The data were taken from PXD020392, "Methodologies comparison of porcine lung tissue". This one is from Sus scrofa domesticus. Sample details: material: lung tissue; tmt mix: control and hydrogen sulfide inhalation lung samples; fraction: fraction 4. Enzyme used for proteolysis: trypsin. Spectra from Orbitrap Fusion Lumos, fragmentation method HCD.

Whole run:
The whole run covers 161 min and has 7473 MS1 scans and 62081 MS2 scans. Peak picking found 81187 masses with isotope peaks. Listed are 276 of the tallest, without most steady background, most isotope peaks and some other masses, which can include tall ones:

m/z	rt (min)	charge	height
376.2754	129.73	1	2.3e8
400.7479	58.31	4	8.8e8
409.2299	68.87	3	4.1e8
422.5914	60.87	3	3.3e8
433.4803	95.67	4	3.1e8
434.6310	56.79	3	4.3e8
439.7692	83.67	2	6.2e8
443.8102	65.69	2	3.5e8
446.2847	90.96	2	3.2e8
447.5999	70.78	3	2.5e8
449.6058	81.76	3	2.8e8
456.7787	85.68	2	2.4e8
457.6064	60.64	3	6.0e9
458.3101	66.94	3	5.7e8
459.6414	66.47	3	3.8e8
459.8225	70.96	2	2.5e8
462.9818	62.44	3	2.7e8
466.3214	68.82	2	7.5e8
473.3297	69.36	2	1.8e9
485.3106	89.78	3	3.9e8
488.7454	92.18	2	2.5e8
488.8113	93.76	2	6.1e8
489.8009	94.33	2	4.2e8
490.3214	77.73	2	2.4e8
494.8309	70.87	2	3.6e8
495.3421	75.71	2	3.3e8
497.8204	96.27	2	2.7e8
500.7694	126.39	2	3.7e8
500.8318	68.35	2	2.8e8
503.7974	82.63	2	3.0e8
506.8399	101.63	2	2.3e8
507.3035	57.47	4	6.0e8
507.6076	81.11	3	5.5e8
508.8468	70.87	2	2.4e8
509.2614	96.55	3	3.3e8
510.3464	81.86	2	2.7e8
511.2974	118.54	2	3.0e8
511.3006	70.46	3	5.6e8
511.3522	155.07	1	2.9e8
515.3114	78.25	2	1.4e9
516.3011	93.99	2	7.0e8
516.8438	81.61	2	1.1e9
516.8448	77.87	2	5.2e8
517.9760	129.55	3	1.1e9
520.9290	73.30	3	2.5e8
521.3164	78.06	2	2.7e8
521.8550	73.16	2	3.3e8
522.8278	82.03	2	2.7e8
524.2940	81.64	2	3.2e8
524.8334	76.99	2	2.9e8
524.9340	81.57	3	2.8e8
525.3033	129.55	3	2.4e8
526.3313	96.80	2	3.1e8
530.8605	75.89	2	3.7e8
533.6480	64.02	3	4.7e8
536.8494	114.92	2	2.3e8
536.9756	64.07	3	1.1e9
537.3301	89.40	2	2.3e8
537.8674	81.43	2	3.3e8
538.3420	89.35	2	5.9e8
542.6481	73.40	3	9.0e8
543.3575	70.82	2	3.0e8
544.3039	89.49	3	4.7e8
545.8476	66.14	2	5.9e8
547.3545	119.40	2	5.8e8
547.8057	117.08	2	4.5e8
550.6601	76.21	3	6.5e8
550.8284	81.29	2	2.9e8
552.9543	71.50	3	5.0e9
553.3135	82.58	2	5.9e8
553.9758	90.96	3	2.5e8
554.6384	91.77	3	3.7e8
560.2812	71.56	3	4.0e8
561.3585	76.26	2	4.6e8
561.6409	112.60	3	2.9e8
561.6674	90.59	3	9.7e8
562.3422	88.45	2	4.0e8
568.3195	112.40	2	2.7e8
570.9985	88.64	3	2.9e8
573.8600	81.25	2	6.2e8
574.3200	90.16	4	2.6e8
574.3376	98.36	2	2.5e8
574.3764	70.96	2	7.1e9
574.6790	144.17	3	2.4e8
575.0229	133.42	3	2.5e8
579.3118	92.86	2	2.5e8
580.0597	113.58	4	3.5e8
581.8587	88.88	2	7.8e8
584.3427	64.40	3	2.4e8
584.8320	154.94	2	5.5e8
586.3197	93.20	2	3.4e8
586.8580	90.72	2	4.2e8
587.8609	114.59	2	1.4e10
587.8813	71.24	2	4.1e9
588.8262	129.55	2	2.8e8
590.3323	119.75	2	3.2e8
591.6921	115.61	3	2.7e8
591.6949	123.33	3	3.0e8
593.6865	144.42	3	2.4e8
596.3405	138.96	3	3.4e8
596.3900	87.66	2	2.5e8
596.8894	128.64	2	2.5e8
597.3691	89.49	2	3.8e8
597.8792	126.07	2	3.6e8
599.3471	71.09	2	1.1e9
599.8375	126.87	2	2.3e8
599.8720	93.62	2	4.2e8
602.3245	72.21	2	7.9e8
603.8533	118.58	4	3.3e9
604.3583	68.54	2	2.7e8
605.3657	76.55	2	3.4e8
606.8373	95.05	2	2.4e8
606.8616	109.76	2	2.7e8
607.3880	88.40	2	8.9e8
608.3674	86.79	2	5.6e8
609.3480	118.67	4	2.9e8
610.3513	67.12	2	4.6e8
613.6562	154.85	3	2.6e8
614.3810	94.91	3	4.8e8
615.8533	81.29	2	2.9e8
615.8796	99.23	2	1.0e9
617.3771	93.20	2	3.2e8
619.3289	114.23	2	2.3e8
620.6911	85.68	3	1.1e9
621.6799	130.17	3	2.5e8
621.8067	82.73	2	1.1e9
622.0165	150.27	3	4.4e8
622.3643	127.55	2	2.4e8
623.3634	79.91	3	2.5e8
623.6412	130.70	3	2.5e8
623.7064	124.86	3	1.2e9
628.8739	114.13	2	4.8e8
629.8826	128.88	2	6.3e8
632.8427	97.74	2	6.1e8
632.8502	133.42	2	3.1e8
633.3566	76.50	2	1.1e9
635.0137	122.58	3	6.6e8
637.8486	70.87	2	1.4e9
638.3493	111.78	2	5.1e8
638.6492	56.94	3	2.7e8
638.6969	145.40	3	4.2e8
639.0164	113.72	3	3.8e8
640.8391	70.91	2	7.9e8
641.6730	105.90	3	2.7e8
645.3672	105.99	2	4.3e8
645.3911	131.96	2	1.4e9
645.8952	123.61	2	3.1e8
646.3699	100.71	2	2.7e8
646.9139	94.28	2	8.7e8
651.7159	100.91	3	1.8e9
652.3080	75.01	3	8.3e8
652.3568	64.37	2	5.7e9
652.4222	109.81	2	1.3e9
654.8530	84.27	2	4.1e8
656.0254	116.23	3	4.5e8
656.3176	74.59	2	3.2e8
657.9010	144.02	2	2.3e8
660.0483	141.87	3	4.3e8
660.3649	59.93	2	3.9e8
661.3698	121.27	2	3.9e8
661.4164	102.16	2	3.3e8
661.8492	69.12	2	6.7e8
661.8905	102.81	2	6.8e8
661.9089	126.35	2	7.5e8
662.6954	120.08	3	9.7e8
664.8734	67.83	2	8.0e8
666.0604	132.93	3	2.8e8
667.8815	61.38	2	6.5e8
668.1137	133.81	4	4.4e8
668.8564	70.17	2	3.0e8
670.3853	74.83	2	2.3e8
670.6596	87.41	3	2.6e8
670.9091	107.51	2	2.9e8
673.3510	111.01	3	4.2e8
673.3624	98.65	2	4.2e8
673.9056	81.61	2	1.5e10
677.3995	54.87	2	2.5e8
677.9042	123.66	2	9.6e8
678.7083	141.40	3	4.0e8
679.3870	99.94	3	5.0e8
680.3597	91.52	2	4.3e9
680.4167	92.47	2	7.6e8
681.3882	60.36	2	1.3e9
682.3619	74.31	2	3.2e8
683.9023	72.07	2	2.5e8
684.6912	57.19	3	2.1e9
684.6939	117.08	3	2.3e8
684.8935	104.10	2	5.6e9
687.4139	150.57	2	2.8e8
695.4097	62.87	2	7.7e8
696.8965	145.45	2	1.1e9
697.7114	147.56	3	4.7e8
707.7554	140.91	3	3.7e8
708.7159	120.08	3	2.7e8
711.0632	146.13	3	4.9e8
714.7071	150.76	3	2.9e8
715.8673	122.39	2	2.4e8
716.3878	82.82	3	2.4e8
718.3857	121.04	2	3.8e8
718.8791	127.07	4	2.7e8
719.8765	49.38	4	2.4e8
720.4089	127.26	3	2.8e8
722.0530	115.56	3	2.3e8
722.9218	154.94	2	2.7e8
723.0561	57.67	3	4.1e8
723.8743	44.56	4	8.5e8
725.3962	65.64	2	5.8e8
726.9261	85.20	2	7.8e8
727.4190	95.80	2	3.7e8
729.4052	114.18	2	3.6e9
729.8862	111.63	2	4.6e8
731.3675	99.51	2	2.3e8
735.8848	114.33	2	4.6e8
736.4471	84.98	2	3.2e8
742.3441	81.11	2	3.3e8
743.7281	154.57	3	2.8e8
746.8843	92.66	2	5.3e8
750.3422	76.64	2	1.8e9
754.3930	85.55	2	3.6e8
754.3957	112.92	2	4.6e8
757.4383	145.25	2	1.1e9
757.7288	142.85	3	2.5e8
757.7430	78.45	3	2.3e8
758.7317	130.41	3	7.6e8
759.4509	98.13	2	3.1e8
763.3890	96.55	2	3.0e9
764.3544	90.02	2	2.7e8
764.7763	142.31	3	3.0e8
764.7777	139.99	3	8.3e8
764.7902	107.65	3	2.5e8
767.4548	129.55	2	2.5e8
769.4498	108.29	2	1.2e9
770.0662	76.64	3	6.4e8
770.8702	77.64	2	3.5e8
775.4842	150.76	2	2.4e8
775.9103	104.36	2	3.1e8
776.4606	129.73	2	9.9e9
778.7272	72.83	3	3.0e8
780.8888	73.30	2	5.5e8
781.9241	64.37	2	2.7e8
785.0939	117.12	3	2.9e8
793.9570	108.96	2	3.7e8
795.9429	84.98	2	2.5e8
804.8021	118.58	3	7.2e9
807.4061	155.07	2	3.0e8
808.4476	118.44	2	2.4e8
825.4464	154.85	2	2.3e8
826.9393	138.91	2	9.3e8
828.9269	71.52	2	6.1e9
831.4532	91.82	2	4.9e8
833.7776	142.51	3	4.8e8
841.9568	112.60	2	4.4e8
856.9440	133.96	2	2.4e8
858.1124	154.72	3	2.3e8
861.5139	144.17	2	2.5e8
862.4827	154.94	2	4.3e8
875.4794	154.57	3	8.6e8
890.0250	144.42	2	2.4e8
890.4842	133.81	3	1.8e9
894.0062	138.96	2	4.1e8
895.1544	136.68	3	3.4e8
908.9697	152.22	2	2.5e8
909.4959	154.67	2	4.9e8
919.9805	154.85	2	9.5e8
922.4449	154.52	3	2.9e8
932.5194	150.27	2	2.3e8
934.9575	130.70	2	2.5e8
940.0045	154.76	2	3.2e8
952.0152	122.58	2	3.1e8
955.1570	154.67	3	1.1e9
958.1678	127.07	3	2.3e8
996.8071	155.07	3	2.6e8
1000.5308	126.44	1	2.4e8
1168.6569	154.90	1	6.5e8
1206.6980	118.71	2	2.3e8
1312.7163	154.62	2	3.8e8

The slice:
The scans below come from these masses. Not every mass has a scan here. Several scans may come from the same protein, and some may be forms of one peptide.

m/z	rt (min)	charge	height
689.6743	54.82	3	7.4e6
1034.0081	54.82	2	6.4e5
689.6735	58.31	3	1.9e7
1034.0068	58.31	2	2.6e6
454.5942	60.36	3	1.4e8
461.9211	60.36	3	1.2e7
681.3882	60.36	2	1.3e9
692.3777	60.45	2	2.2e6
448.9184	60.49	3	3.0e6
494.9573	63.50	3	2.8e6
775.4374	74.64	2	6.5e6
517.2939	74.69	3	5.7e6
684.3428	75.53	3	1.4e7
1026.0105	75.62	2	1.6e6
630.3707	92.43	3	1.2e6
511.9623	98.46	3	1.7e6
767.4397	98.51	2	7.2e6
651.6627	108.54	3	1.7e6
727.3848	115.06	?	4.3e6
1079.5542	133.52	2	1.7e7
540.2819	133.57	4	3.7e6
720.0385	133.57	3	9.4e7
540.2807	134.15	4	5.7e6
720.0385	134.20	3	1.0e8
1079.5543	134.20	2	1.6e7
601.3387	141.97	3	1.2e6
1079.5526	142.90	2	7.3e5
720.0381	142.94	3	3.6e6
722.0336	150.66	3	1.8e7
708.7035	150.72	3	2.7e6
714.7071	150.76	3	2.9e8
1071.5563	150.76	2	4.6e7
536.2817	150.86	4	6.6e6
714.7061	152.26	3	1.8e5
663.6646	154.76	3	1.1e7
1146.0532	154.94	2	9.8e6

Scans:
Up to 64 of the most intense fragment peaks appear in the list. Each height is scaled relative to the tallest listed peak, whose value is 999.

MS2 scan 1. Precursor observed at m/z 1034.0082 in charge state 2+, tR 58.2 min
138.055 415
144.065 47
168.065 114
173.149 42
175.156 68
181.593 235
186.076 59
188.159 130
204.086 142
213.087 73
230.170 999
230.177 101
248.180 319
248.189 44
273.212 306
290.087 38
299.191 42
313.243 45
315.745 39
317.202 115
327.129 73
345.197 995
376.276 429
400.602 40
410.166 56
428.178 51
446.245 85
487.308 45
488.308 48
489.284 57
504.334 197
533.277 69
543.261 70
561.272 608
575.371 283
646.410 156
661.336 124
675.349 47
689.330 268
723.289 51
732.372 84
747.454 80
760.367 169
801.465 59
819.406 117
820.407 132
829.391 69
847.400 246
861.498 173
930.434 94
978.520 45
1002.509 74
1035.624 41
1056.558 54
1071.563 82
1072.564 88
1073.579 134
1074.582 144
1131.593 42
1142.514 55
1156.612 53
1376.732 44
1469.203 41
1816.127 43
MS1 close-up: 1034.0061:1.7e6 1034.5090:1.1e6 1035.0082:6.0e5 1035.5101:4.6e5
Ranking:
1) (tmt)-N(deam)TDQASM(ox)PDNTAAQK(tmt) (confidence 98%)
Source protein: Myosin-9 (MYH9, A0A8D1E3F8)
Interpreted peaks: 213.09 (int PD), 230.17 (whole tag), 317.20 (a1), 327.13 (int PDN), 345.20 (b1), 376.28 (y1), 428.18 (int PDNT), 446.25 (b2), 487.31 (y2-NH3), 504.33 (y2), 533.28 (a3), 543.26 (b3-H2O), 561.27 (b3), 575.37 (y3), 646.41 (y4), 661.34 (a4), 689.33 (b4), 732.37 (a5), 747.45 (y5), 760.37 (b5), 819.41 (a6), 829.39 (b6-H2O), 847.40 (b6), 861.50 (y6), 930.43 (b7-CH4SO), 1056.56 (y8-NH3), 1073.58 (y8), 1074.58 (y8 isotope), 1142.51 (b9-CH4SO), 1156.61 (y9-CH4SO)

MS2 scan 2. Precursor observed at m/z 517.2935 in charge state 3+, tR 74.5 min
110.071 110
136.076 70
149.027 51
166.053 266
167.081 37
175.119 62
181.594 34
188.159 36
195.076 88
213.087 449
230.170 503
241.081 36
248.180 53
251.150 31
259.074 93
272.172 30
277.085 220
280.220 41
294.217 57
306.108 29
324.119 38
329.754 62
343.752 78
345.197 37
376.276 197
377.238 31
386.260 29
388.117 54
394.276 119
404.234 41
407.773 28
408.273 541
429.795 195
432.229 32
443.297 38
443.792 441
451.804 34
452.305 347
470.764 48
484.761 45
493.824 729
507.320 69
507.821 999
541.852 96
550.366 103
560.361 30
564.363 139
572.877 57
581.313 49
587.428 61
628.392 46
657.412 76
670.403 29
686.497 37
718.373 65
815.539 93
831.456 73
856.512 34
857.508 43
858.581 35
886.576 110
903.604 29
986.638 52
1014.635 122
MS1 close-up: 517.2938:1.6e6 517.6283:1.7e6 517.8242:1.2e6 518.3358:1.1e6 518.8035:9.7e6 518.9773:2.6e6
Ranking:
1) (tmt)-K(tmt)VEAQLQEM(ox) (confidence 99%)
Source protein: Myosin-9 (MYH9, A0A8D1E3F8)
Interpreted peaks: 166.05 (y1), 230.17 (whole tag), 277.09 (y2-H2O), 294.22 (b1 2+), 343.75 (b2 2+), 408.27 (b3 2+), 443.79 (b4 2+), 507.82 (b5 2+), 564.36 (b6 2+), 587.43 (b1), 628.39 (b7 2+), 686.50 (b2), 815.54 (b3), 858.58 (a4), 886.58 (b4), 986.64 (a5), 1014.64 (b5)

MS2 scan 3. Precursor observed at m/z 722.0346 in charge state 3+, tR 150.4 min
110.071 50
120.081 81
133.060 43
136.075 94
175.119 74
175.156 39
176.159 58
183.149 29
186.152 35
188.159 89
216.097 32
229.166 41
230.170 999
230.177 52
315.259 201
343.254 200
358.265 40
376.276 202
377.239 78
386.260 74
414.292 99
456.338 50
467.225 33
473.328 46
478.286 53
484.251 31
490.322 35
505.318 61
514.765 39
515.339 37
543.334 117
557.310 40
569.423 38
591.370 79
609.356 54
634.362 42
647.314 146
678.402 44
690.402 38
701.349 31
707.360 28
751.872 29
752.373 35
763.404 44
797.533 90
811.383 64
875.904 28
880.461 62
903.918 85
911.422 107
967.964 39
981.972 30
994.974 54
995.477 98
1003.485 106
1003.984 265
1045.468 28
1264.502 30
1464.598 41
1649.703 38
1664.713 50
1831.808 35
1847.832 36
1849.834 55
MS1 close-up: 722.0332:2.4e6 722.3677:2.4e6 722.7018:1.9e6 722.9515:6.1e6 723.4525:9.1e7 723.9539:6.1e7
Ranking:
1) (tmt)-IAEFTTNLMEEEEK(tmt) plus a sodium ion in place of a proton (+21.982 Da), site not determined (confidence 90%)
Source protein: Myosin-9 (MYH9, A0A8D1E3F8)
Interpreted peaks: 120.08 (immonium F), 230.17 (whole tag), 315.26 (a1), 343.25 (b1), 358.27 (y1-H2O), 376.28 (y1), 414.29 (b2), 505.32 (y2), 515.34 (a3), 543.33 (b3), 634.36 (y3), 690.40 (b4), 763.40 (y4), 811.38 (y11 2+), 875.90 (y12 2+), 911.42 (y13 2+), 1045.47 (y6)

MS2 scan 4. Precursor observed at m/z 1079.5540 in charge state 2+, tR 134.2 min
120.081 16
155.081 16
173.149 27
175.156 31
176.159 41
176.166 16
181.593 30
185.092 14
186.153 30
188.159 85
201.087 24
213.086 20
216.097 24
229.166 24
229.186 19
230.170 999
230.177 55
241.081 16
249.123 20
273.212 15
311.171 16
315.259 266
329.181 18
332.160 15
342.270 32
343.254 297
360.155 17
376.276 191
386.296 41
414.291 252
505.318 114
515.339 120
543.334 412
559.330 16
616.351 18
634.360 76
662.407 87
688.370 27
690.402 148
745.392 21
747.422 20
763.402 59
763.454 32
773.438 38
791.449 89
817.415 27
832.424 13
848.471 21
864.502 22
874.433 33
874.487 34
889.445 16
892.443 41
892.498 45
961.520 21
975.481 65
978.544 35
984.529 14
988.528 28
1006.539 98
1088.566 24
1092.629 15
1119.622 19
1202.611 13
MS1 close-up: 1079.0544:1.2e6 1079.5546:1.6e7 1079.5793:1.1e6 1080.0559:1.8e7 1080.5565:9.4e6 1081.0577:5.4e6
Against scan 3, the neutral mass is about 5.99 Da lighter. The peaks in common include that scan's b1, b2, b3, b4, y1, y2, y3 and y4.
Ranking:
1) (tmt)-IAEFTTNLM(ox)EEEEK(tmt) (confidence 99%)
Source protein: Myosin-9 (MYH9, A0A8D1E3F8)
Interpreted peaks: 120.08 (immonium F), 201.09 (int AE), 216.10 (int TN), 230.17 (whole tag), 249.12 (int FT), 311.17 (int TNL-H2O), 315.26 (a1), 329.18 (int TNL), 343.25 (b1), 376.28 (y1), 386.30 (a2), 414.29 (b2), 505.32 (y2), 515.34 (a3), 543.33 (b3), 616.35 (y3-H2O), 634.36 (y3), 662.41 (a4), 690.40 (b4), 745.39 (y4-H2O), 763.40 (y4), 763.45 (a5), 773.44 (b5-H2O), 791.45 (b5), 864.50 (a6), 874.43 (y5-H2O), 874.49 (b6-H2O), 892.44 (y5), 892.50 (b6), 975.48 (y6-CH4SO), 978.54 (a7), 988.53 (b7-H2O), 1006.54 (b7), 1088.57 (y7-CH4SO), 1119.62 (b8), 1202.61 (y8-CH4SO)

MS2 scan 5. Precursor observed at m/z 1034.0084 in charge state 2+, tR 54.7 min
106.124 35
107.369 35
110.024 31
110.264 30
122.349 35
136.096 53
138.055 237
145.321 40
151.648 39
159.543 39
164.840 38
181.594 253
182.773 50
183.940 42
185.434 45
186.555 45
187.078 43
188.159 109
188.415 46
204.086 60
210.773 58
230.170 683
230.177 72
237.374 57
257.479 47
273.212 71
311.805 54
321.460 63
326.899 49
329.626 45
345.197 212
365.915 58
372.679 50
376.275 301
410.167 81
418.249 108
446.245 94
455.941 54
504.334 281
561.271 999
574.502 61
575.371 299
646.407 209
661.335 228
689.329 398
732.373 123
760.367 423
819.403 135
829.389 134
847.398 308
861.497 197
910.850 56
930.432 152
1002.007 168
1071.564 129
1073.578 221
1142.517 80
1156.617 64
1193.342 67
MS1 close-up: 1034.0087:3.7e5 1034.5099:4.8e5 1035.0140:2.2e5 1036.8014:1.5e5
The same precursor as scan 1, but 3 min earlier. The peaks in common include scan 1's b5, b6, y1, y2, y3, y4, y6 and y8.
Ranking:
1) (tmt)-N(deam)TDQASM(ox)PDNTAAQK(tmt) (confidence 98%)
Source protein: Myosin-9 (MYH9, A0A8D1E3F8)
Interpreted peaks: 230.17 (whole tag), 345.20 (b1), 376.28 (y1), 418.25 (a2), 446.25 (b2), 504.33 (y2), 561.27 (b3), 575.37 (y3), 646.41 (y4), 661.34 (a4), 689.33 (b4), 732.37 (a5), 760.37 (b5), 819.40 (a6), 829.39 (b6-H2O), 847.40 (b6), 861.50 (y6), 930.43 (b7-CH4SO), 1002.01 (parent-CH4SO 2+), 1073.58 (y8), 1142.52 (b9-CH4SO), 1156.62 (y9-CH4SO)

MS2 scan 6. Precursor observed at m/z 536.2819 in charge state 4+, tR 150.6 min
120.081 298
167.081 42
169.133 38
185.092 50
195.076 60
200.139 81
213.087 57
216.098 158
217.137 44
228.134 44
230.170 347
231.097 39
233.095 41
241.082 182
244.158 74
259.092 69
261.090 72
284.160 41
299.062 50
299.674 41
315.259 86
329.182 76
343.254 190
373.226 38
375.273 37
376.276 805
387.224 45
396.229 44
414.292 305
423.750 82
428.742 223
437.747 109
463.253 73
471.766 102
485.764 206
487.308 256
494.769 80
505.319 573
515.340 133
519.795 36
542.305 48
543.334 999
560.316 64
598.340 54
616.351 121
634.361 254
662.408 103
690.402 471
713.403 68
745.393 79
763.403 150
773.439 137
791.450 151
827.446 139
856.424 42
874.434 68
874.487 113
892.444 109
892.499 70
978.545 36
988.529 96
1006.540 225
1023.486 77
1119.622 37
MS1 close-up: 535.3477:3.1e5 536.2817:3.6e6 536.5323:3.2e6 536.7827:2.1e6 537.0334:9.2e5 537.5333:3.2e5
Relative to scan 4, this peptide measures about 15.99 Da lighter. The peaks in common include scan 4's b6, b7, b8, y1, y2, y3, y4 and y5.
Ranking:
1) (tmt)-IAEFTTNLMEEEEK(tmt) (confidence 99%)
Source protein: Myosin-9 (MYH9, A0A8D1E3F8)
Interpreted peaks: 120.08 (immonium F), 200.14 (int NL-CO), 216.10 (int TN), 228.13 (int NL), 230.17 (whole tag), 231.10 (int EE-CO), 233.10 (int ME-CO), 241.08 (int EE-H2O), 244.16 (y2-H2O 2+), 259.09 (int EE), 261.09 (int ME), 315.26 (a1), 329.18 (int TNL), 343.25 (b1), 376.28 (y1), 414.29 (b2), 487.31 (y2-H2O), 505.32 (y2), 515.34 (a3), 543.33 (b3), 616.35 (y3-H2O), 634.36 (y3), 662.41 (a4), 690.40 (b4), 745.39 (y4-H2O), 763.40 (y4), 773.44 (b5-H2O), 791.45 (b5), 874.43 (y5-H2O), 874.49 (b6-H2O), 892.44 (y5), 892.50 (b6), 978.55 (a7), 988.53 (b7-H2O), 1006.54 (b7), 1023.49 (y6), 1119.62 (b8)

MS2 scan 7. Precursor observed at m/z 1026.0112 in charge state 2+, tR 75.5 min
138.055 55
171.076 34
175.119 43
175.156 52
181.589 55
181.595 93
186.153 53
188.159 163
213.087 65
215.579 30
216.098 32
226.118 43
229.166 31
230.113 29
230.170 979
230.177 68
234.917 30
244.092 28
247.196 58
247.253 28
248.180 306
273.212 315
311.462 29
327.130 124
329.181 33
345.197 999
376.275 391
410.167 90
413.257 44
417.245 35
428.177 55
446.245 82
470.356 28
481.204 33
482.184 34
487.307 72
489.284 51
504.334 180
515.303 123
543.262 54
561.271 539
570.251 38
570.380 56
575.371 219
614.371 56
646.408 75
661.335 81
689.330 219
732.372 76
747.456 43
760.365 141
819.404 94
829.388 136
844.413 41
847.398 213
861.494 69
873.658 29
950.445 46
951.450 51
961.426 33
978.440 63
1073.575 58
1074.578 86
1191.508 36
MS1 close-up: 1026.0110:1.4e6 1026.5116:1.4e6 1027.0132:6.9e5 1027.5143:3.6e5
Compared with scan 1, the neutral mass is about 15.99 Da lighter. Recurring here: that scan's b6, y1, y2, y3, y4, y5, y6 and y8.
Ranking:
1) (tmt)-N(deam)TDQASMPDNTAAQK(tmt) (confidence 99%)
Source protein: Myosin-9 (MYH9, A0A8D1E3F8)
Interpreted peaks: 213.09 (int PD), 216.10 (int NT), 230.17 (whole tag), 244.09 (int DQ), 327.13 (int PDN), 345.20 (b1), 376.28 (y1), 428.18 (int PDNT), 446.25 (b2), 487.31 (y2-NH3), 504.33 (y2), 543.26 (b3-H2O), 561.27 (b3), 570.25 (int PDNTAA), 575.37 (y3), 646.41 (y4), 661.34 (a4), 689.33 (b4), 732.37 (a5), 747.46 (y5), 760.37 (b5), 819.40 (a6), 829.39 (b6-H2O), 847.40 (b6), 861.49 (y6), 950.45 (a7), 951.45 (a7 isotope), 978.44 (b7), 1073.58 (y8)

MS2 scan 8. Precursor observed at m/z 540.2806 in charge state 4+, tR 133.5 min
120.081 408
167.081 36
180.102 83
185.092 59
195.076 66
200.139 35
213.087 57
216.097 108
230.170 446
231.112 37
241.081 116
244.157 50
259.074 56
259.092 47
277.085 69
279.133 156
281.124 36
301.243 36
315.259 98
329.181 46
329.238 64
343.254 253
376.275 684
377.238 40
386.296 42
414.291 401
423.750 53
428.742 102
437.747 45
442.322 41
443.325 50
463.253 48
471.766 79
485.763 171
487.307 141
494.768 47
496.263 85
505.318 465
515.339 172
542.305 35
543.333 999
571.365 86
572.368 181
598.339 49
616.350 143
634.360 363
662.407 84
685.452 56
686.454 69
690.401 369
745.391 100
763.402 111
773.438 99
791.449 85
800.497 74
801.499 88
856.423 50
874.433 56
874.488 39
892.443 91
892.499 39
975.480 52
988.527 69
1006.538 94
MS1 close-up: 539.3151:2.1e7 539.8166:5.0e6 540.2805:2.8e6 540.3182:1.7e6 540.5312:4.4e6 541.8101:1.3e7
The same neutral mass as scan 4, in a different charge state. Shared peaks include that scan's b5, b6, b7, y1, y2, y3, y4 and y5.
Ranking:
1) (tmt)-IAEFTTNLM(ox)EEEEK(tmt) (confidence 99%)
Source protein: Myosin-9 (MYH9, A0A8D1E3F8)
Interpreted peaks: 120.08 (immonium F), 216.10 (int TN), 230.17 (whole tag), 241.08 (int EE-H2O), 244.16 (y2-H2O 2+), 259.07 (int M(ox)E-H2O), 259.09 (int EE), 277.09 (int M(ox)E), 315.26 (a1), 329.18 (int TNL), 343.25 (b1), 376.28 (y1), 386.30 (a2), 414.29 (b2), 487.31 (y2-H2O), 505.32 (y2), 515.34 (a3), 543.33 (b3), 616.35 (y3-H2O), 634.36 (y3), 662.41 (a4), 690.40 (b4), 745.39 (y4-H2O), 763.40 (y4), 773.44 (b5-H2O), 791.45 (b5), 874.43 (y5-H2O), 874.49 (b6-H2O), 892.44 (y5), 892.50 (b6), 975.48 (y6-CH4SO), 988.53 (b7-H2O), 1006.54 (b7)

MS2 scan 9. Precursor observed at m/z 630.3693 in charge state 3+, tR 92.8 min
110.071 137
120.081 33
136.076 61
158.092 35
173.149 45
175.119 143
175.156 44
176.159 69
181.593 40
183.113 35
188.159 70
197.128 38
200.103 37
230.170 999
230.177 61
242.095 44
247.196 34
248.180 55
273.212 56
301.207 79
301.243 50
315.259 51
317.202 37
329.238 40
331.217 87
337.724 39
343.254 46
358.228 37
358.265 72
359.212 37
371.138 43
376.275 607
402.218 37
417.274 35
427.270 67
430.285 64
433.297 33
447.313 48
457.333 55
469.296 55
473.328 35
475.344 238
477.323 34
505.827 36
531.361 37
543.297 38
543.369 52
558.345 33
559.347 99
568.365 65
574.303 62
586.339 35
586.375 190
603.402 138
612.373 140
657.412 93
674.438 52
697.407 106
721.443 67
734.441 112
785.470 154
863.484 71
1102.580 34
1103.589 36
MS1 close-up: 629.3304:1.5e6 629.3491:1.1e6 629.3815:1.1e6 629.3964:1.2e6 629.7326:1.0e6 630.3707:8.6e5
Ranking:
1) K(tmt)VEAQLQEMQVK(tmt) (confidence 95%)
Source protein: Myosin-9 (MYH9, A0A8D1E3F8)
Interpreted peaks: 230.17 (whole tag), 358.27 (y1-H2O), 359.21 (y4-NH3 2+), 376.28 (y1), 457.33 (b2), 475.34 (y2), 568.37 (b3-H2O), 586.38 (b3), 603.40 (y3), 657.41 (b4), 734.44 (y4), 785.47 (b5), 863.48 (y5)

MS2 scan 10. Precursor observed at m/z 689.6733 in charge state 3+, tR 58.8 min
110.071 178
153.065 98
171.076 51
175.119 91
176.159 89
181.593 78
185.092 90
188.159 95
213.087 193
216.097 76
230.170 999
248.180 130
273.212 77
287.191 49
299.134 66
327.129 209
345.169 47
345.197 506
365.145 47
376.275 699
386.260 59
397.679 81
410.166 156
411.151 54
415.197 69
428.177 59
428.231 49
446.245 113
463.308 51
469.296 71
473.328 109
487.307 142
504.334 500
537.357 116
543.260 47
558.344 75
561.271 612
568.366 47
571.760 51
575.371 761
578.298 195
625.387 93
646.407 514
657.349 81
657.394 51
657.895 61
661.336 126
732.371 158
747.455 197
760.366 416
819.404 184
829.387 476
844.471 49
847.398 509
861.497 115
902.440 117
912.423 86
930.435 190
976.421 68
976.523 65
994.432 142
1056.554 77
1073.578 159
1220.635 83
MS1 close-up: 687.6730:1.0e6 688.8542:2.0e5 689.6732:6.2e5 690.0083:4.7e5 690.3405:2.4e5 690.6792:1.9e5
Same neutral mass as scan 1, in a different charge state. Shared peaks include that scan's b6, y1, y2, y3, y4, y5, y6 and y8.
Ranking:
1) (tmt)-N(deam)TDQASM(ox)PDNTAAQK(tmt) (confidence 99%)
Source protein: Myosin-9 (MYH9, A0A8D1E3F8)
Interpreted peaks: 185.09 (int PD-CO), 213.09 (int PD), 216.10 (int NT), 230.17 (whole tag), 327.13 (int PDN), 345.20 (b1), 376.28 (y1), 428.18 (int PDNT), 428.23 (b2-H2O), 446.25 (b2), 487.31 (y2-NH3), 504.33 (y2), 543.26 (b3-H2O), 558.34 (y3-NH3), 561.27 (b3), 575.37 (y3), 646.41 (y4), 732.37 (a5), 747.46 (y5), 760.37 (b5), 819.40 (a6), 829.39 (b6-H2O), 844.47 (y6-NH3), 847.40 (b6), 861.50 (y6), 930.44 (b7-CH4SO), 976.42 (b7-H2O), 976.52 (y7), 994.43 (b7), 1056.55 (y8-NH3), 1073.58 (y8)

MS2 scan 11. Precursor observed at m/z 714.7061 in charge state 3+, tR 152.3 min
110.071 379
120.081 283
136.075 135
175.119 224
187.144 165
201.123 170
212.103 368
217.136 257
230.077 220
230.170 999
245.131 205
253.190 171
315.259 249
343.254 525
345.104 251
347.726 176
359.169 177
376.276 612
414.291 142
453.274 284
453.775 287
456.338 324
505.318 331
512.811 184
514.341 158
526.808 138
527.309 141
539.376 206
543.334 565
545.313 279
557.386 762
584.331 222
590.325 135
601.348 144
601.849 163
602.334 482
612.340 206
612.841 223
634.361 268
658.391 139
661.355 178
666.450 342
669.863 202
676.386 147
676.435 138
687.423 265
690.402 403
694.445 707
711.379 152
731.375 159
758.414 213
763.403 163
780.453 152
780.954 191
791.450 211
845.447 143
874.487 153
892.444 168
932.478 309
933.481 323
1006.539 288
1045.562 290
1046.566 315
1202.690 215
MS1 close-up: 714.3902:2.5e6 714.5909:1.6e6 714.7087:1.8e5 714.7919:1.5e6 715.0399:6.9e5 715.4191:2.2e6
Same neutral mass as scan 6, at another charge, but 2 min later. Shared peaks include scan 6's b4, b5, b7, y1, y2, y3, y4 and y5.
Ranking:
1) (tmt)-IAEFTTNLMEEEEK(tmt) (confidence 99%)
Source protein: Myosin-9 (MYH9, A0A8D1E3F8)
Interpreted peaks: 120.08 (immonium F), 230.17 (whole tag), 315.26 (a1), 343.25 (b1), 376.28 (y1), 414.29 (b2), 505.32 (y2), 543.33 (b3), 634.36 (y3), 690.40 (b4), 763.40 (y4), 791.45 (b5), 874.49 (b6-H2O), 892.44 (y5), 1006.54 (b7)

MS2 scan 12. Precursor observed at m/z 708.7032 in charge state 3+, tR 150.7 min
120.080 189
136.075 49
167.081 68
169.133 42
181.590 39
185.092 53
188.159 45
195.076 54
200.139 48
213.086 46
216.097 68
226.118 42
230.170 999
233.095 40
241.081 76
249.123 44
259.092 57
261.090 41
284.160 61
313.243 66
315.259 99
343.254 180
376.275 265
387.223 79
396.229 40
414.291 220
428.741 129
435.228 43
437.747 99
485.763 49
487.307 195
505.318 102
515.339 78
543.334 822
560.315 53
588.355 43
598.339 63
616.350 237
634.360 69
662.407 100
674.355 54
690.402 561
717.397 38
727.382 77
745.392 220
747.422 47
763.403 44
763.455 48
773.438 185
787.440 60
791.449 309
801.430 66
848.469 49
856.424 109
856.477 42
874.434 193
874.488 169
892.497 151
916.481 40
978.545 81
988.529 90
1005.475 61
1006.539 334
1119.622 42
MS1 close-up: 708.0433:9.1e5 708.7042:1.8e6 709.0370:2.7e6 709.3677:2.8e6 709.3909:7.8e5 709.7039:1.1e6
Ranking: no reliable match

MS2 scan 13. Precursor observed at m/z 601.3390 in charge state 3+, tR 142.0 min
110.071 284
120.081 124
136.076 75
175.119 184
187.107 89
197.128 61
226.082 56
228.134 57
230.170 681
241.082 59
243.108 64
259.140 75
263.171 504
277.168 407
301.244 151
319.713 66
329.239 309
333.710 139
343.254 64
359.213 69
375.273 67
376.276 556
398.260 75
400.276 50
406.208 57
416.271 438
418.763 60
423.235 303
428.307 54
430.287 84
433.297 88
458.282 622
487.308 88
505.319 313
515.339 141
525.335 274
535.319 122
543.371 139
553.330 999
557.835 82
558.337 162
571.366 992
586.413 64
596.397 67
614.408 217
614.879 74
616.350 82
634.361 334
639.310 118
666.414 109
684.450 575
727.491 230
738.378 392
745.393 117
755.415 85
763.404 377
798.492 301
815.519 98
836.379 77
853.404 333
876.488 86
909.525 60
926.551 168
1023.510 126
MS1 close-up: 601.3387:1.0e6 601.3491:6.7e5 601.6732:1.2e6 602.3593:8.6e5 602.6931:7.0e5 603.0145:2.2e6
Ranking:
1) (tmt)-VSHLLGIN(deam)VTDFTR (confidence 99%)
Source protein: Myosin-9 (MYH9, A0A8D1E3F8)
Interpreted peaks: 110.07 (immonium H), 120.08 (immonium F), 175.12 (y1), 230.17 (whole tag), 259.14 (y2-NH3), 277.17 (b3 2+), 301.24 (a1), 329.24 (b1), 333.71 (b4 2+), 398.26 (b2-H2O), 406.21 (y3-NH3), 416.27 (b2), 418.76 (b6 2+), 423.24 (y3), 525.34 (a3), 535.32 (b3-H2O), 553.33 (b3), 639.31 (y5), 666.41 (b4), 738.38 (y6), 755.42 (b12-NH3 2+), 836.38 (y7-NH3), 853.40 (y7), 1023.51 (y9)

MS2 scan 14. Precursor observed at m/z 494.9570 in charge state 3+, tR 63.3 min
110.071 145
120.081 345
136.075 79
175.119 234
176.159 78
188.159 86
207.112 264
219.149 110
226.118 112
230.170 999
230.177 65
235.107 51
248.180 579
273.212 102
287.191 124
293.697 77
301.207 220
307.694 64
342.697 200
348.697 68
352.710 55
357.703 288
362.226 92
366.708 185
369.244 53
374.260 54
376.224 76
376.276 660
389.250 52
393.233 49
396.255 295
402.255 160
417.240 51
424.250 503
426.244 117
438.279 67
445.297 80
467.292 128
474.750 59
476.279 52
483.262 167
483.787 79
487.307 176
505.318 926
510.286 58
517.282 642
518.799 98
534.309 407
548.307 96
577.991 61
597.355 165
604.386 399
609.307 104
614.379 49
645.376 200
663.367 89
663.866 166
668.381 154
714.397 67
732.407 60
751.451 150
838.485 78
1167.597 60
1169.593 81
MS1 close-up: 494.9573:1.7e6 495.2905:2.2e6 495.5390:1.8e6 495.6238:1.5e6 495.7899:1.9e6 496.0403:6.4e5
Ranking:
1) ATDK(tmt)SFVEK(tmt) (confidence 99%)
Source protein: Myosin-9 (MYH9, A0A8D1E3F8)
Interpreted peaks: 120.08 (immonium F), 230.17 (whole tag), 357.70 (b5-H2O 2+), 366.71 (b5 2+), 376.28 (y1), 487.31 (y2-H2O), 505.32 (y2), 604.39 (y3), 645.38 (b4), 714.40 (b5-H2O), 732.41 (b5), 751.45 (y4), 838.49 (y5)

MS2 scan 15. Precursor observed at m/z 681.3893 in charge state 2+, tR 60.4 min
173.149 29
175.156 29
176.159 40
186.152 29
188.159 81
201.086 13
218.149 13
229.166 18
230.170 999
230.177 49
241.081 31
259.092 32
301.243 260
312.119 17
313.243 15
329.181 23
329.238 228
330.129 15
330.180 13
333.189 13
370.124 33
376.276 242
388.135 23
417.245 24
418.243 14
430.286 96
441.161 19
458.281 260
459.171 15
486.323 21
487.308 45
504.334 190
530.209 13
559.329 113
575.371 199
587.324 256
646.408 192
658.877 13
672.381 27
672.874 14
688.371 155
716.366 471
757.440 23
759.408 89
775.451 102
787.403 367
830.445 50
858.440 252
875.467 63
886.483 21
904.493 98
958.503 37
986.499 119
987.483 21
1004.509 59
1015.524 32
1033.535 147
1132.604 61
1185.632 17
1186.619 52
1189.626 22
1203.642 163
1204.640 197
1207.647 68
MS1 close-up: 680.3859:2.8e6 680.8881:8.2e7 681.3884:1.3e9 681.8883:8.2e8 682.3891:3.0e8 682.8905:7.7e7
Ranking:
1) (tmt)-VEEEAAQK(tmt) (confidence 99%)
Source protein: Myosin-9 (MYH9, A0A8D1E3F8)
Interpreted peaks: 201.09 (int EA), 230.17 (whole tag), 241.08 (int EE-H2O), 259.09 (int EE), 301.24 (a1), 312.12 (int EEA-H2O), 329.24 (b1), 330.13 (int EEA), 370.12 (int EEE-H2O), 376.28 (y1), 388.14 (int EEE), 430.29 (a2), 458.28 (b2), 459.17 (int EEEA), 486.32 (y2-H2O), 487.31 (y2-NH3), 504.33 (y2), 559.33 (a3), 575.37 (y3), 587.32 (b3), 646.41 (y4), 672.38 (parent-H2O 2+), 672.87 (parent-NH3 2+), 688.37 (a4), 716.37 (b4), 757.44 (y5-H2O), 759.41 (a5), 775.45 (y5), 787.40 (b5), 830.45 (a6), 858.44 (b6), 886.48 (y6-H2O), 904.49 (y6), 958.50 (a7), 986.50 (b7), 1015.52 (y7-H2O), 1033.54 (y7)

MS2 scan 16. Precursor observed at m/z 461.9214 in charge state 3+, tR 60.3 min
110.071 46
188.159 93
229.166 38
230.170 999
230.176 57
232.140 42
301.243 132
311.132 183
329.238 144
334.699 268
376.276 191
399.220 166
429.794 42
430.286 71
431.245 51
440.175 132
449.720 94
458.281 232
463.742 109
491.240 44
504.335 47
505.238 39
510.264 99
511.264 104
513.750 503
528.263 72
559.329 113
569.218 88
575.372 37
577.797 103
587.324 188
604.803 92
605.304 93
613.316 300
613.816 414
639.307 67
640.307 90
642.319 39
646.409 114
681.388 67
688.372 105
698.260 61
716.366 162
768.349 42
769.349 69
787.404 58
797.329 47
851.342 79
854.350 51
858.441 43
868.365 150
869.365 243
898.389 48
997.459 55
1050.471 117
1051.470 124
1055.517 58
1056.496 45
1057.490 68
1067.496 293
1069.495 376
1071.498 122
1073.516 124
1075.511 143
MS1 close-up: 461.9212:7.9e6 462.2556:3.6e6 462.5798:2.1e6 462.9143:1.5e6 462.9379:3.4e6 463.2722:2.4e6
Against scan 15, the neutral mass is about 21.98 Da heavier. Shared peaks include scan 15's b1, b2, b3, y1, y2, y3 and y4. Moved by the same mass: that scan's y7 to 1055.52.
Ranking:
1) (tmt)-VEEEAAQK(tmt) and a sodium ion in place of a proton (+21.982 Da), position not fixed by the fragments (confidence 90%)
Source protein: Myosin-9 (MYH9, A0A8D1E3F8)
Interpreted peaks: 230.17 (whole tag), 301.24 (a1), 329.24 (b1), 376.28 (y1), 399.22 (y5 2+), 430.29 (a2), 458.28 (b2), 463.74 (y6 2+), 504.34 (y2), 528.26 (y7 2+), 559.33 (a3), 575.37 (y3), 587.32 (b3), 646.41 (y4), 1055.52 (y7)

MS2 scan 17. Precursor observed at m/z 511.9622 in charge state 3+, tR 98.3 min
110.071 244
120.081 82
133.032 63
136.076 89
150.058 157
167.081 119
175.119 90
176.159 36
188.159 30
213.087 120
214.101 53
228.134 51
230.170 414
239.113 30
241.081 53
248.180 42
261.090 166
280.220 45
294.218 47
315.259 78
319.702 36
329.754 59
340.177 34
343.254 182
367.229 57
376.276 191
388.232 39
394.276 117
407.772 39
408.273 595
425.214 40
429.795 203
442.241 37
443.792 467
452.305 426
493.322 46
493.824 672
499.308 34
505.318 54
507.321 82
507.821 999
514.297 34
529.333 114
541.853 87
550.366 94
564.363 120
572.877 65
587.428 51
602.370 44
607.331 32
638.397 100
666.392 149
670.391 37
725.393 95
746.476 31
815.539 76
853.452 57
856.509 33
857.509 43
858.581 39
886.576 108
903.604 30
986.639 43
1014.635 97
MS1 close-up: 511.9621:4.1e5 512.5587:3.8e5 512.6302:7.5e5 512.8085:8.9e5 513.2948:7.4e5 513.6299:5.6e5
Against scan 2, this peptide measures about 15.99 Da lighter. Shared peaks include scan 2's b1 2+, b3, b3 2+, b4, b4 2+, b5, b5 2+ and b6 2+. Moved by the same mass: scan 2's y1 to 150.06.
Ranking:
1) (tmt)-K(tmt)VEAQLQEM (confidence 98%)
Source protein: Myosin-9 (MYH9, A0A8D1E3F8)
Interpreted peaks: 150.06 (y1), 230.17 (whole tag), 261.09 (y2-H2O), 294.22 (b1 2+), 408.27 (b3 2+), 443.79 (b4 2+), 499.31 (b5-NH3 2+), 507.82 (b5 2+), 564.36 (b6 2+), 587.43 (b1), 815.54 (b3), 858.58 (a4), 886.58 (b4), 986.64 (a5), 1014.64 (b5)

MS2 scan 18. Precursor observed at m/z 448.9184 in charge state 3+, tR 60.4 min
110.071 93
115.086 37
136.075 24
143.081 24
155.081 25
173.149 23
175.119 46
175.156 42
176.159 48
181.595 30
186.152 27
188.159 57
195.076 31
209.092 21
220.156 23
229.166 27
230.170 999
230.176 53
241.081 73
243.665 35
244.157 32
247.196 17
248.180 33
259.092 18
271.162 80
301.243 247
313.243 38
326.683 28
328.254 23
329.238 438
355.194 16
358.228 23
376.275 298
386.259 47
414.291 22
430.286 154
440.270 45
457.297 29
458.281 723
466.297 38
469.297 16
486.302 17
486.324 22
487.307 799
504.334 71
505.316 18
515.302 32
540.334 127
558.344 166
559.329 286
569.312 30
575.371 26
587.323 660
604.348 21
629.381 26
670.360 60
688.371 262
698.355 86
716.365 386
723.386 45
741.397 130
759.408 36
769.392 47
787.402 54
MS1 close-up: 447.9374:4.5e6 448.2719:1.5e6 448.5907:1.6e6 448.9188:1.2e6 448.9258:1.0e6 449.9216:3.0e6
Relative to scan 15, the neutral mass is about 17.03 Da lighter. Recurring here: scan 15's b1, b2, b3, b4, b5 and y1. Shifted by that mass: that scan's y2 to 487.31, y3 to 558.34, y4 to 629.38.
Ranking:
1) (tmt)-VEEEAAQ(-nh3)K(tmt) (confidence 65%)
Source protein: Myosin-9 (MYH9, A0A8D1E3F8), if the peptide is right
Interpreted peaks: 115.09 (int AA-CO), 143.08 (int AA), 230.17 (whole tag), 241.08 (int EE-H2O), 244.16 (y2 2+), 259.09 (int EE), 271.16 (y3-NH3 2+), 301.24 (a1), 329.24 (b1), 376.28 (y1), 430.29 (a2), 440.27 (b2-H2O), 458.28 (b2), 469.30 (y2-H2O), 487.31 (y2), 540.33 (y3-H2O), 558.34 (y3), 559.33 (a3), 569.31 (b3-H2O), 587.32 (b3), 629.38 (y4), 688.37 (a4), 698.36 (b4-H2O), 716.37 (b4), 741.40 (y5-NH3), 759.41 (a5), 769.39 (b5-H2O), 787.40 (b5)

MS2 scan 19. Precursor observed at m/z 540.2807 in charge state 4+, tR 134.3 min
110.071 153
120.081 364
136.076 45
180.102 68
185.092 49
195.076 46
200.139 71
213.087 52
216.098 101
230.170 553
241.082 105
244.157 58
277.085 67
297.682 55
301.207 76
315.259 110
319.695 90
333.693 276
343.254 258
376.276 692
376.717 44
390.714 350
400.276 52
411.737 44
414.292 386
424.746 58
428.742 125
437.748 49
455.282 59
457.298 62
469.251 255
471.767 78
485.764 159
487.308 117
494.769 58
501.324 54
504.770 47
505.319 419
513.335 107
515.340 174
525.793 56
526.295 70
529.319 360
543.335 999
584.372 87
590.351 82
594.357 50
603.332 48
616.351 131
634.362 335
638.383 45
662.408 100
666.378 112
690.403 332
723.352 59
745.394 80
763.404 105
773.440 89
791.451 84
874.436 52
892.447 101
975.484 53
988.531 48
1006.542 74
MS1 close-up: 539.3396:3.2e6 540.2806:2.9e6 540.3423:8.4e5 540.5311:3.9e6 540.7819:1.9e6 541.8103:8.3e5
Same neutral mass as scan 4, in a different charge state and at about the same time. Shared peaks include scan 4's b4, b5, b7, y1, y2, y3, y4 and y5.
Ranking:
1) (tmt)-IAEFTTNLM(ox)EEEEK(tmt) (confidence 99%)
Source protein: Myosin-9 (MYH9, A0A8D1E3F8)
Interpreted peaks: 120.08 (immonium F), 216.10 (int TN), 230.17 (whole tag), 244.16 (y2-H2O 2+), 277.09 (int M(ox)E), 315.26 (a1), 343.25 (b1), 376.28 (y1), 414.29 (b2), 487.31 (y2-H2O), 505.32 (y2), 515.34 (a3), 543.34 (b3), 616.35 (y3-H2O), 634.36 (y3), 662.41 (a4), 690.40 (b4), 745.39 (y4-H2O), 763.40 (y4), 773.44 (b5-H2O), 791.45 (b5), 874.44 (y5-H2O), 892.45 (y5), 975.48 (y6-CH4SO), 988.53 (b7-H2O), 1006.54 (b7)

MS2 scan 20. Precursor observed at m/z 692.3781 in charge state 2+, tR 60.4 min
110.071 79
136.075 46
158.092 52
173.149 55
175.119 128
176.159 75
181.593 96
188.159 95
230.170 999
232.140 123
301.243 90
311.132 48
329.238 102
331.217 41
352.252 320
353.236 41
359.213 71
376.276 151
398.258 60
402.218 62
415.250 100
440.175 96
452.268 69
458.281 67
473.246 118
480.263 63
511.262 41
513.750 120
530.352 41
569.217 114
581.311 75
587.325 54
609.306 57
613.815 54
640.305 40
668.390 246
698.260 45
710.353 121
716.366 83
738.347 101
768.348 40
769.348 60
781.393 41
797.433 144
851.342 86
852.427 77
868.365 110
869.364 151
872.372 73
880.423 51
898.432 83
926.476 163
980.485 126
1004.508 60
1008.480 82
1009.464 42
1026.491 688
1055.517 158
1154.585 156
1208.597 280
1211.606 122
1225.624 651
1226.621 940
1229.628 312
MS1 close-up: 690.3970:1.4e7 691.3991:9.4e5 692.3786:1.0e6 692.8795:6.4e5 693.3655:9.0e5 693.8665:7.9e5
Ranking:
1) (tmt)-VEEEAAQK(tmt), carrying a sodium ion in place of a proton (+21.982 Da) at an undetermined site (confidence 40%)
Source protein: Myosin-9 (MYH9, A0A8D1E3F8), if the peptide is right
Interpreted peaks: 230.17 (whole tag), 301.24 (a1), 329.24 (b1), 376.28 (y1), 458.28 (b2), 587.33 (b3), 710.35 (a4), 738.35 (b4), 797.43 (y5), 852.43 (a6), 880.42 (b6), 926.48 (y6), 980.49 (a7), 1008.48 (b7), 1055.52 (y7)

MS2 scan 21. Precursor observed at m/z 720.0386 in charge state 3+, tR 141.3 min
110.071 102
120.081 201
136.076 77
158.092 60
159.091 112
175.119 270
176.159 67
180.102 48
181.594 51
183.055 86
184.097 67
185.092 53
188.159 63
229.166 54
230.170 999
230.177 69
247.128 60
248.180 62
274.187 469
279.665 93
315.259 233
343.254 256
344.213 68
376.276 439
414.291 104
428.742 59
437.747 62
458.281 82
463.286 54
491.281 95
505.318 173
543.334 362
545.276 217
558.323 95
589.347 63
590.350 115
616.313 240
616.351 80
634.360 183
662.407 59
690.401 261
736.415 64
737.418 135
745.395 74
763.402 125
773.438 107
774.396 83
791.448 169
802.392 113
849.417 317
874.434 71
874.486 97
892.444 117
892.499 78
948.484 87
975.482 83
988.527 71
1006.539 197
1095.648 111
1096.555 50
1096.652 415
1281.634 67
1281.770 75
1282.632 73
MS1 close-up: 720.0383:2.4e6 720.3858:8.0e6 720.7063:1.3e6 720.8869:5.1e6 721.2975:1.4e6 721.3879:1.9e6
The same neutral mass as scan 19, at another charge, but 7 min later. Shared peaks include that scan's b4, b5, b7, y1, y2, y3, y4 and y5.
Ranking:
1) (tmt)-IAEFTTNLM(ox)EEEEK(tmt) (confidence 99%)
Source protein: Myosin-9 (MYH9, A0A8D1E3F8)
Interpreted peaks: 120.08 (immonium F), 230.17 (whole tag), 315.26 (a1), 343.25 (b1), 376.28 (y1), 414.29 (b2), 505.32 (y2), 543.33 (b3), 616.35 (y3-H2O), 634.36 (y3), 662.41 (a4), 690.40 (b4), 745.40 (y4-H2O), 763.40 (y4), 773.44 (b5-H2O), 791.45 (b5), 874.43 (y5-H2O), 874.49 (b6-H2O), 892.44 (y5), 892.50 (b6), 975.48 (y6-CH4SO), 988.53 (b7-H2O), 1006.54 (b7)

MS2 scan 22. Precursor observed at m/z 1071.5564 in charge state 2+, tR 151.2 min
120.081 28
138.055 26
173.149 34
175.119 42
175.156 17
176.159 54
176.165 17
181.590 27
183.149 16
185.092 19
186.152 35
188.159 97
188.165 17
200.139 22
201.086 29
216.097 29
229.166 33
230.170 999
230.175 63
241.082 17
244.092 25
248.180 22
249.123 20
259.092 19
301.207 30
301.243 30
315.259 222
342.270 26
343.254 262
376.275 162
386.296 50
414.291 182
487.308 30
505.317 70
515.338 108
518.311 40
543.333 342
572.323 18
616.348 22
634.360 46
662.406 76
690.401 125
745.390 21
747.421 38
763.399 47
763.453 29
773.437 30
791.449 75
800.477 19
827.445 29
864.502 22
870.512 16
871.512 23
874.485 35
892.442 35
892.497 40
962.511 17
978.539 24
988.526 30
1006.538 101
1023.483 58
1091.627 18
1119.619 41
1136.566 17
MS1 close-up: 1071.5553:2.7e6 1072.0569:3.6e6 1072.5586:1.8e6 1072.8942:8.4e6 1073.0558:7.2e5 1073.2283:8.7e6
The same neutral mass as scan 6, in a different charge state. Recurring here: that scan's b7, b8, y1, y2, y3, y4, y5 and y6.
Ranking:
1) (tmt)-IAEFTTNLMEEEEK(tmt) (confidence 99%)
Source protein: Myosin-9 (MYH9, A0A8D1E3F8)
Interpreted peaks: 120.08 (immonium F), 201.09 (int AE), 216.10 (int TN), 230.17 (whole tag), 241.08 (int EE-H2O), 249.12 (int FT), 259.09 (int EE), 315.26 (a1), 343.25 (b1), 376.28 (y1), 386.30 (a2), 414.29 (b2), 487.31 (y2-H2O), 505.32 (y2), 515.34 (a3), 543.33 (b3), 616.35 (y3-H2O), 634.36 (y3), 662.41 (a4), 690.40 (b4), 745.39 (y4-H2O), 763.40 (y4), 763.45 (a5), 773.44 (b5-H2O), 791.45 (b5), 864.50 (a6), 874.49 (b6-H2O), 892.44 (y5), 892.50 (b6), 978.54 (a7), 988.53 (b7-H2O), 1006.54 (b7), 1023.48 (y6), 1091.63 (a8), 1119.62 (b8), 1136.57 (y7)

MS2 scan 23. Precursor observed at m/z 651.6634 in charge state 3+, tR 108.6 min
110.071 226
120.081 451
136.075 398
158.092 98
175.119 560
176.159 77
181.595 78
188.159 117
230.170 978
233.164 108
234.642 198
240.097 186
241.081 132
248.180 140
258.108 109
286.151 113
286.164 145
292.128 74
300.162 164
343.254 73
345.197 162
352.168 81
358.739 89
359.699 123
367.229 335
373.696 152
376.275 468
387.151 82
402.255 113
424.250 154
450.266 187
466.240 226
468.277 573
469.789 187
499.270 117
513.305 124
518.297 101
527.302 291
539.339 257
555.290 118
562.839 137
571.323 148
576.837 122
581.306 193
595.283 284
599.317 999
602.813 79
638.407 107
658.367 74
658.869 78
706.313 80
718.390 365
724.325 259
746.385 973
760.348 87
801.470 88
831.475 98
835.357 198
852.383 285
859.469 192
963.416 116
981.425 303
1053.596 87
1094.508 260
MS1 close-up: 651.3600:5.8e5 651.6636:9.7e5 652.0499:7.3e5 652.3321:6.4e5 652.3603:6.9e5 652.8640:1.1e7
Ranking:
1) (tmt)-HTMFILEQEEYQR (confidence 99%)
Source protein: Myosin-9 (MYH9, A0A8D1E3F8)
Interpreted peaks: 110.07 (immonium H), 120.08 (immonium F), 136.08 (immonium Y), 158.09 (y1-NH3), 175.12 (y1), 230.17 (whole tag), 234.64 (b2 2+), 240.10 (int EQ-H2O), 258.11 (int EQ), 286.15 (y2-NH3), 292.13 (int YQ), 300.16 (b3 2+), 367.23 (b1), 373.70 (b4 2+), 387.15 (int EQE), 450.27 (b2-H2O), 466.24 (y3), 468.28 (b2), 571.32 (a3), 581.31 (b3-H2O), 595.28 (y4), 599.32 (b3), 706.31 (y5-H2O), 718.39 (a4), 724.33 (y5), 746.39 (b4), 831.48 (a5), 835.36 (y6-NH3), 852.38 (y6), 859.47 (b5), 963.42 (y7-H2O), 981.43 (y7), 1094.51 (y8)

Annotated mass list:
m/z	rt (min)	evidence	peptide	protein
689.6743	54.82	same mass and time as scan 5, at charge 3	(tmt)-N(deam)TDQASM(ox)PDNTAAQK(tmt)	MYH9
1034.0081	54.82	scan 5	(tmt)-N(deam)TDQASM(ox)PDNTAAQK(tmt)	MYH9
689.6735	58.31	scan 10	(tmt)-N(deam)TDQASM(ox)PDNTAAQK(tmt)	MYH9
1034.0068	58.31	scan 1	(tmt)-N(deam)TDQASM(ox)PDNTAAQK(tmt)	MYH9
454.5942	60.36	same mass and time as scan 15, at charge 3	(tmt)-VEEEAAQK(tmt)	MYH9
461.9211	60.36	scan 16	(tmt)-VEEEAAQK(tmt) and a sodium ion in place of a proton (+21.982 Da), position not fixed by the fragments	MYH9
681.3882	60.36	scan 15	(tmt)-VEEEAAQK(tmt)	MYH9
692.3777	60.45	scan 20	(tmt)-VEEEAAQK(tmt) + a sodium ion in place of a proton (+21.982 Da) (site open) (only a guess)	MYH9, if the peptide is right
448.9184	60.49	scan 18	(tmt)-VEEEAAQ(-nh3)K(tmt) (uncertain)	MYH9, if the peptide is right
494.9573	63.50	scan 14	ATDK(tmt)SFVEK(tmt)	MYH9
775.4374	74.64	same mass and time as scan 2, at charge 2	(tmt)-K(tmt)VEAQLQEM(ox)	MYH9
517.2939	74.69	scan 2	(tmt)-K(tmt)VEAQLQEM(ox)	MYH9
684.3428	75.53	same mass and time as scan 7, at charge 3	(tmt)-N(deam)TDQASMPDNTAAQK(tmt)	MYH9
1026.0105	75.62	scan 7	(tmt)-N(deam)TDQASMPDNTAAQK(tmt)	MYH9
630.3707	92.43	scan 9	K(tmt)VEAQLQEMQVK(tmt)	MYH9
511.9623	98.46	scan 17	(tmt)-K(tmt)VEAQLQEM	MYH9
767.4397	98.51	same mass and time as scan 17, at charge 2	(tmt)-K(tmt)VEAQLQEM	MYH9
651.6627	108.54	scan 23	(tmt)-HTMFILEQEEYQR	MYH9
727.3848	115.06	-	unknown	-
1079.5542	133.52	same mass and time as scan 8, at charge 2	(tmt)-IAEFTTNLM(ox)EEEEK(tmt)	MYH9
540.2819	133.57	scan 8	(tmt)-IAEFTTNLM(ox)EEEEK(tmt)	MYH9
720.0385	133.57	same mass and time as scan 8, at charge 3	(tmt)-IAEFTTNLM(ox)EEEEK(tmt)	MYH9
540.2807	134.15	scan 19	(tmt)-IAEFTTNLM(ox)EEEEK(tmt)	MYH9
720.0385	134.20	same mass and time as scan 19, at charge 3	(tmt)-IAEFTTNLM(ox)EEEEK(tmt)	MYH9
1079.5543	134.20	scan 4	(tmt)-IAEFTTNLM(ox)EEEEK(tmt)	MYH9
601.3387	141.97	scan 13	(tmt)-VSHLLGIN(deam)VTDFTR	MYH9
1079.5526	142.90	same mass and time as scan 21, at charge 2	(tmt)-IAEFTTNLM(ox)EEEEK(tmt)	MYH9
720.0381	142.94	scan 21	(tmt)-IAEFTTNLM(ox)EEEEK(tmt)	MYH9
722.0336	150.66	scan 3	(tmt)-IAEFTTNLMEEEEK(tmt), carrying a sodium ion in place of a proton (+21.982 Da) at an undetermined site	MYH9
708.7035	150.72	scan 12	unknown	-
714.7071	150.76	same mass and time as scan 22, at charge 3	(tmt)-IAEFTTNLMEEEEK(tmt)	MYH9
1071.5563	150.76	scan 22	(tmt)-IAEFTTNLMEEEEK(tmt)	MYH9
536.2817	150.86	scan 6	(tmt)-IAEFTTNLMEEEEK(tmt)	MYH9
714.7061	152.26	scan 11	(tmt)-IAEFTTNLMEEEEK(tmt)	MYH9
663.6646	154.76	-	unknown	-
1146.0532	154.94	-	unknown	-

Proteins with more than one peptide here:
- Scans 1, 2, 3, 4, 5, 6, 7, 8, 9, 10, 11, 13, 14, 15, 16, 17, 19, 21, 22 and 23: 8 peptides of Myosin-9 (MYH9, A0A8D1E3F8). These scans cover residues 450-478, 573-585, 628-636, 1092-1105, 1183-1190 and 1340-1351 of its 2051 residues. Scans 18 and 20 may belong here too.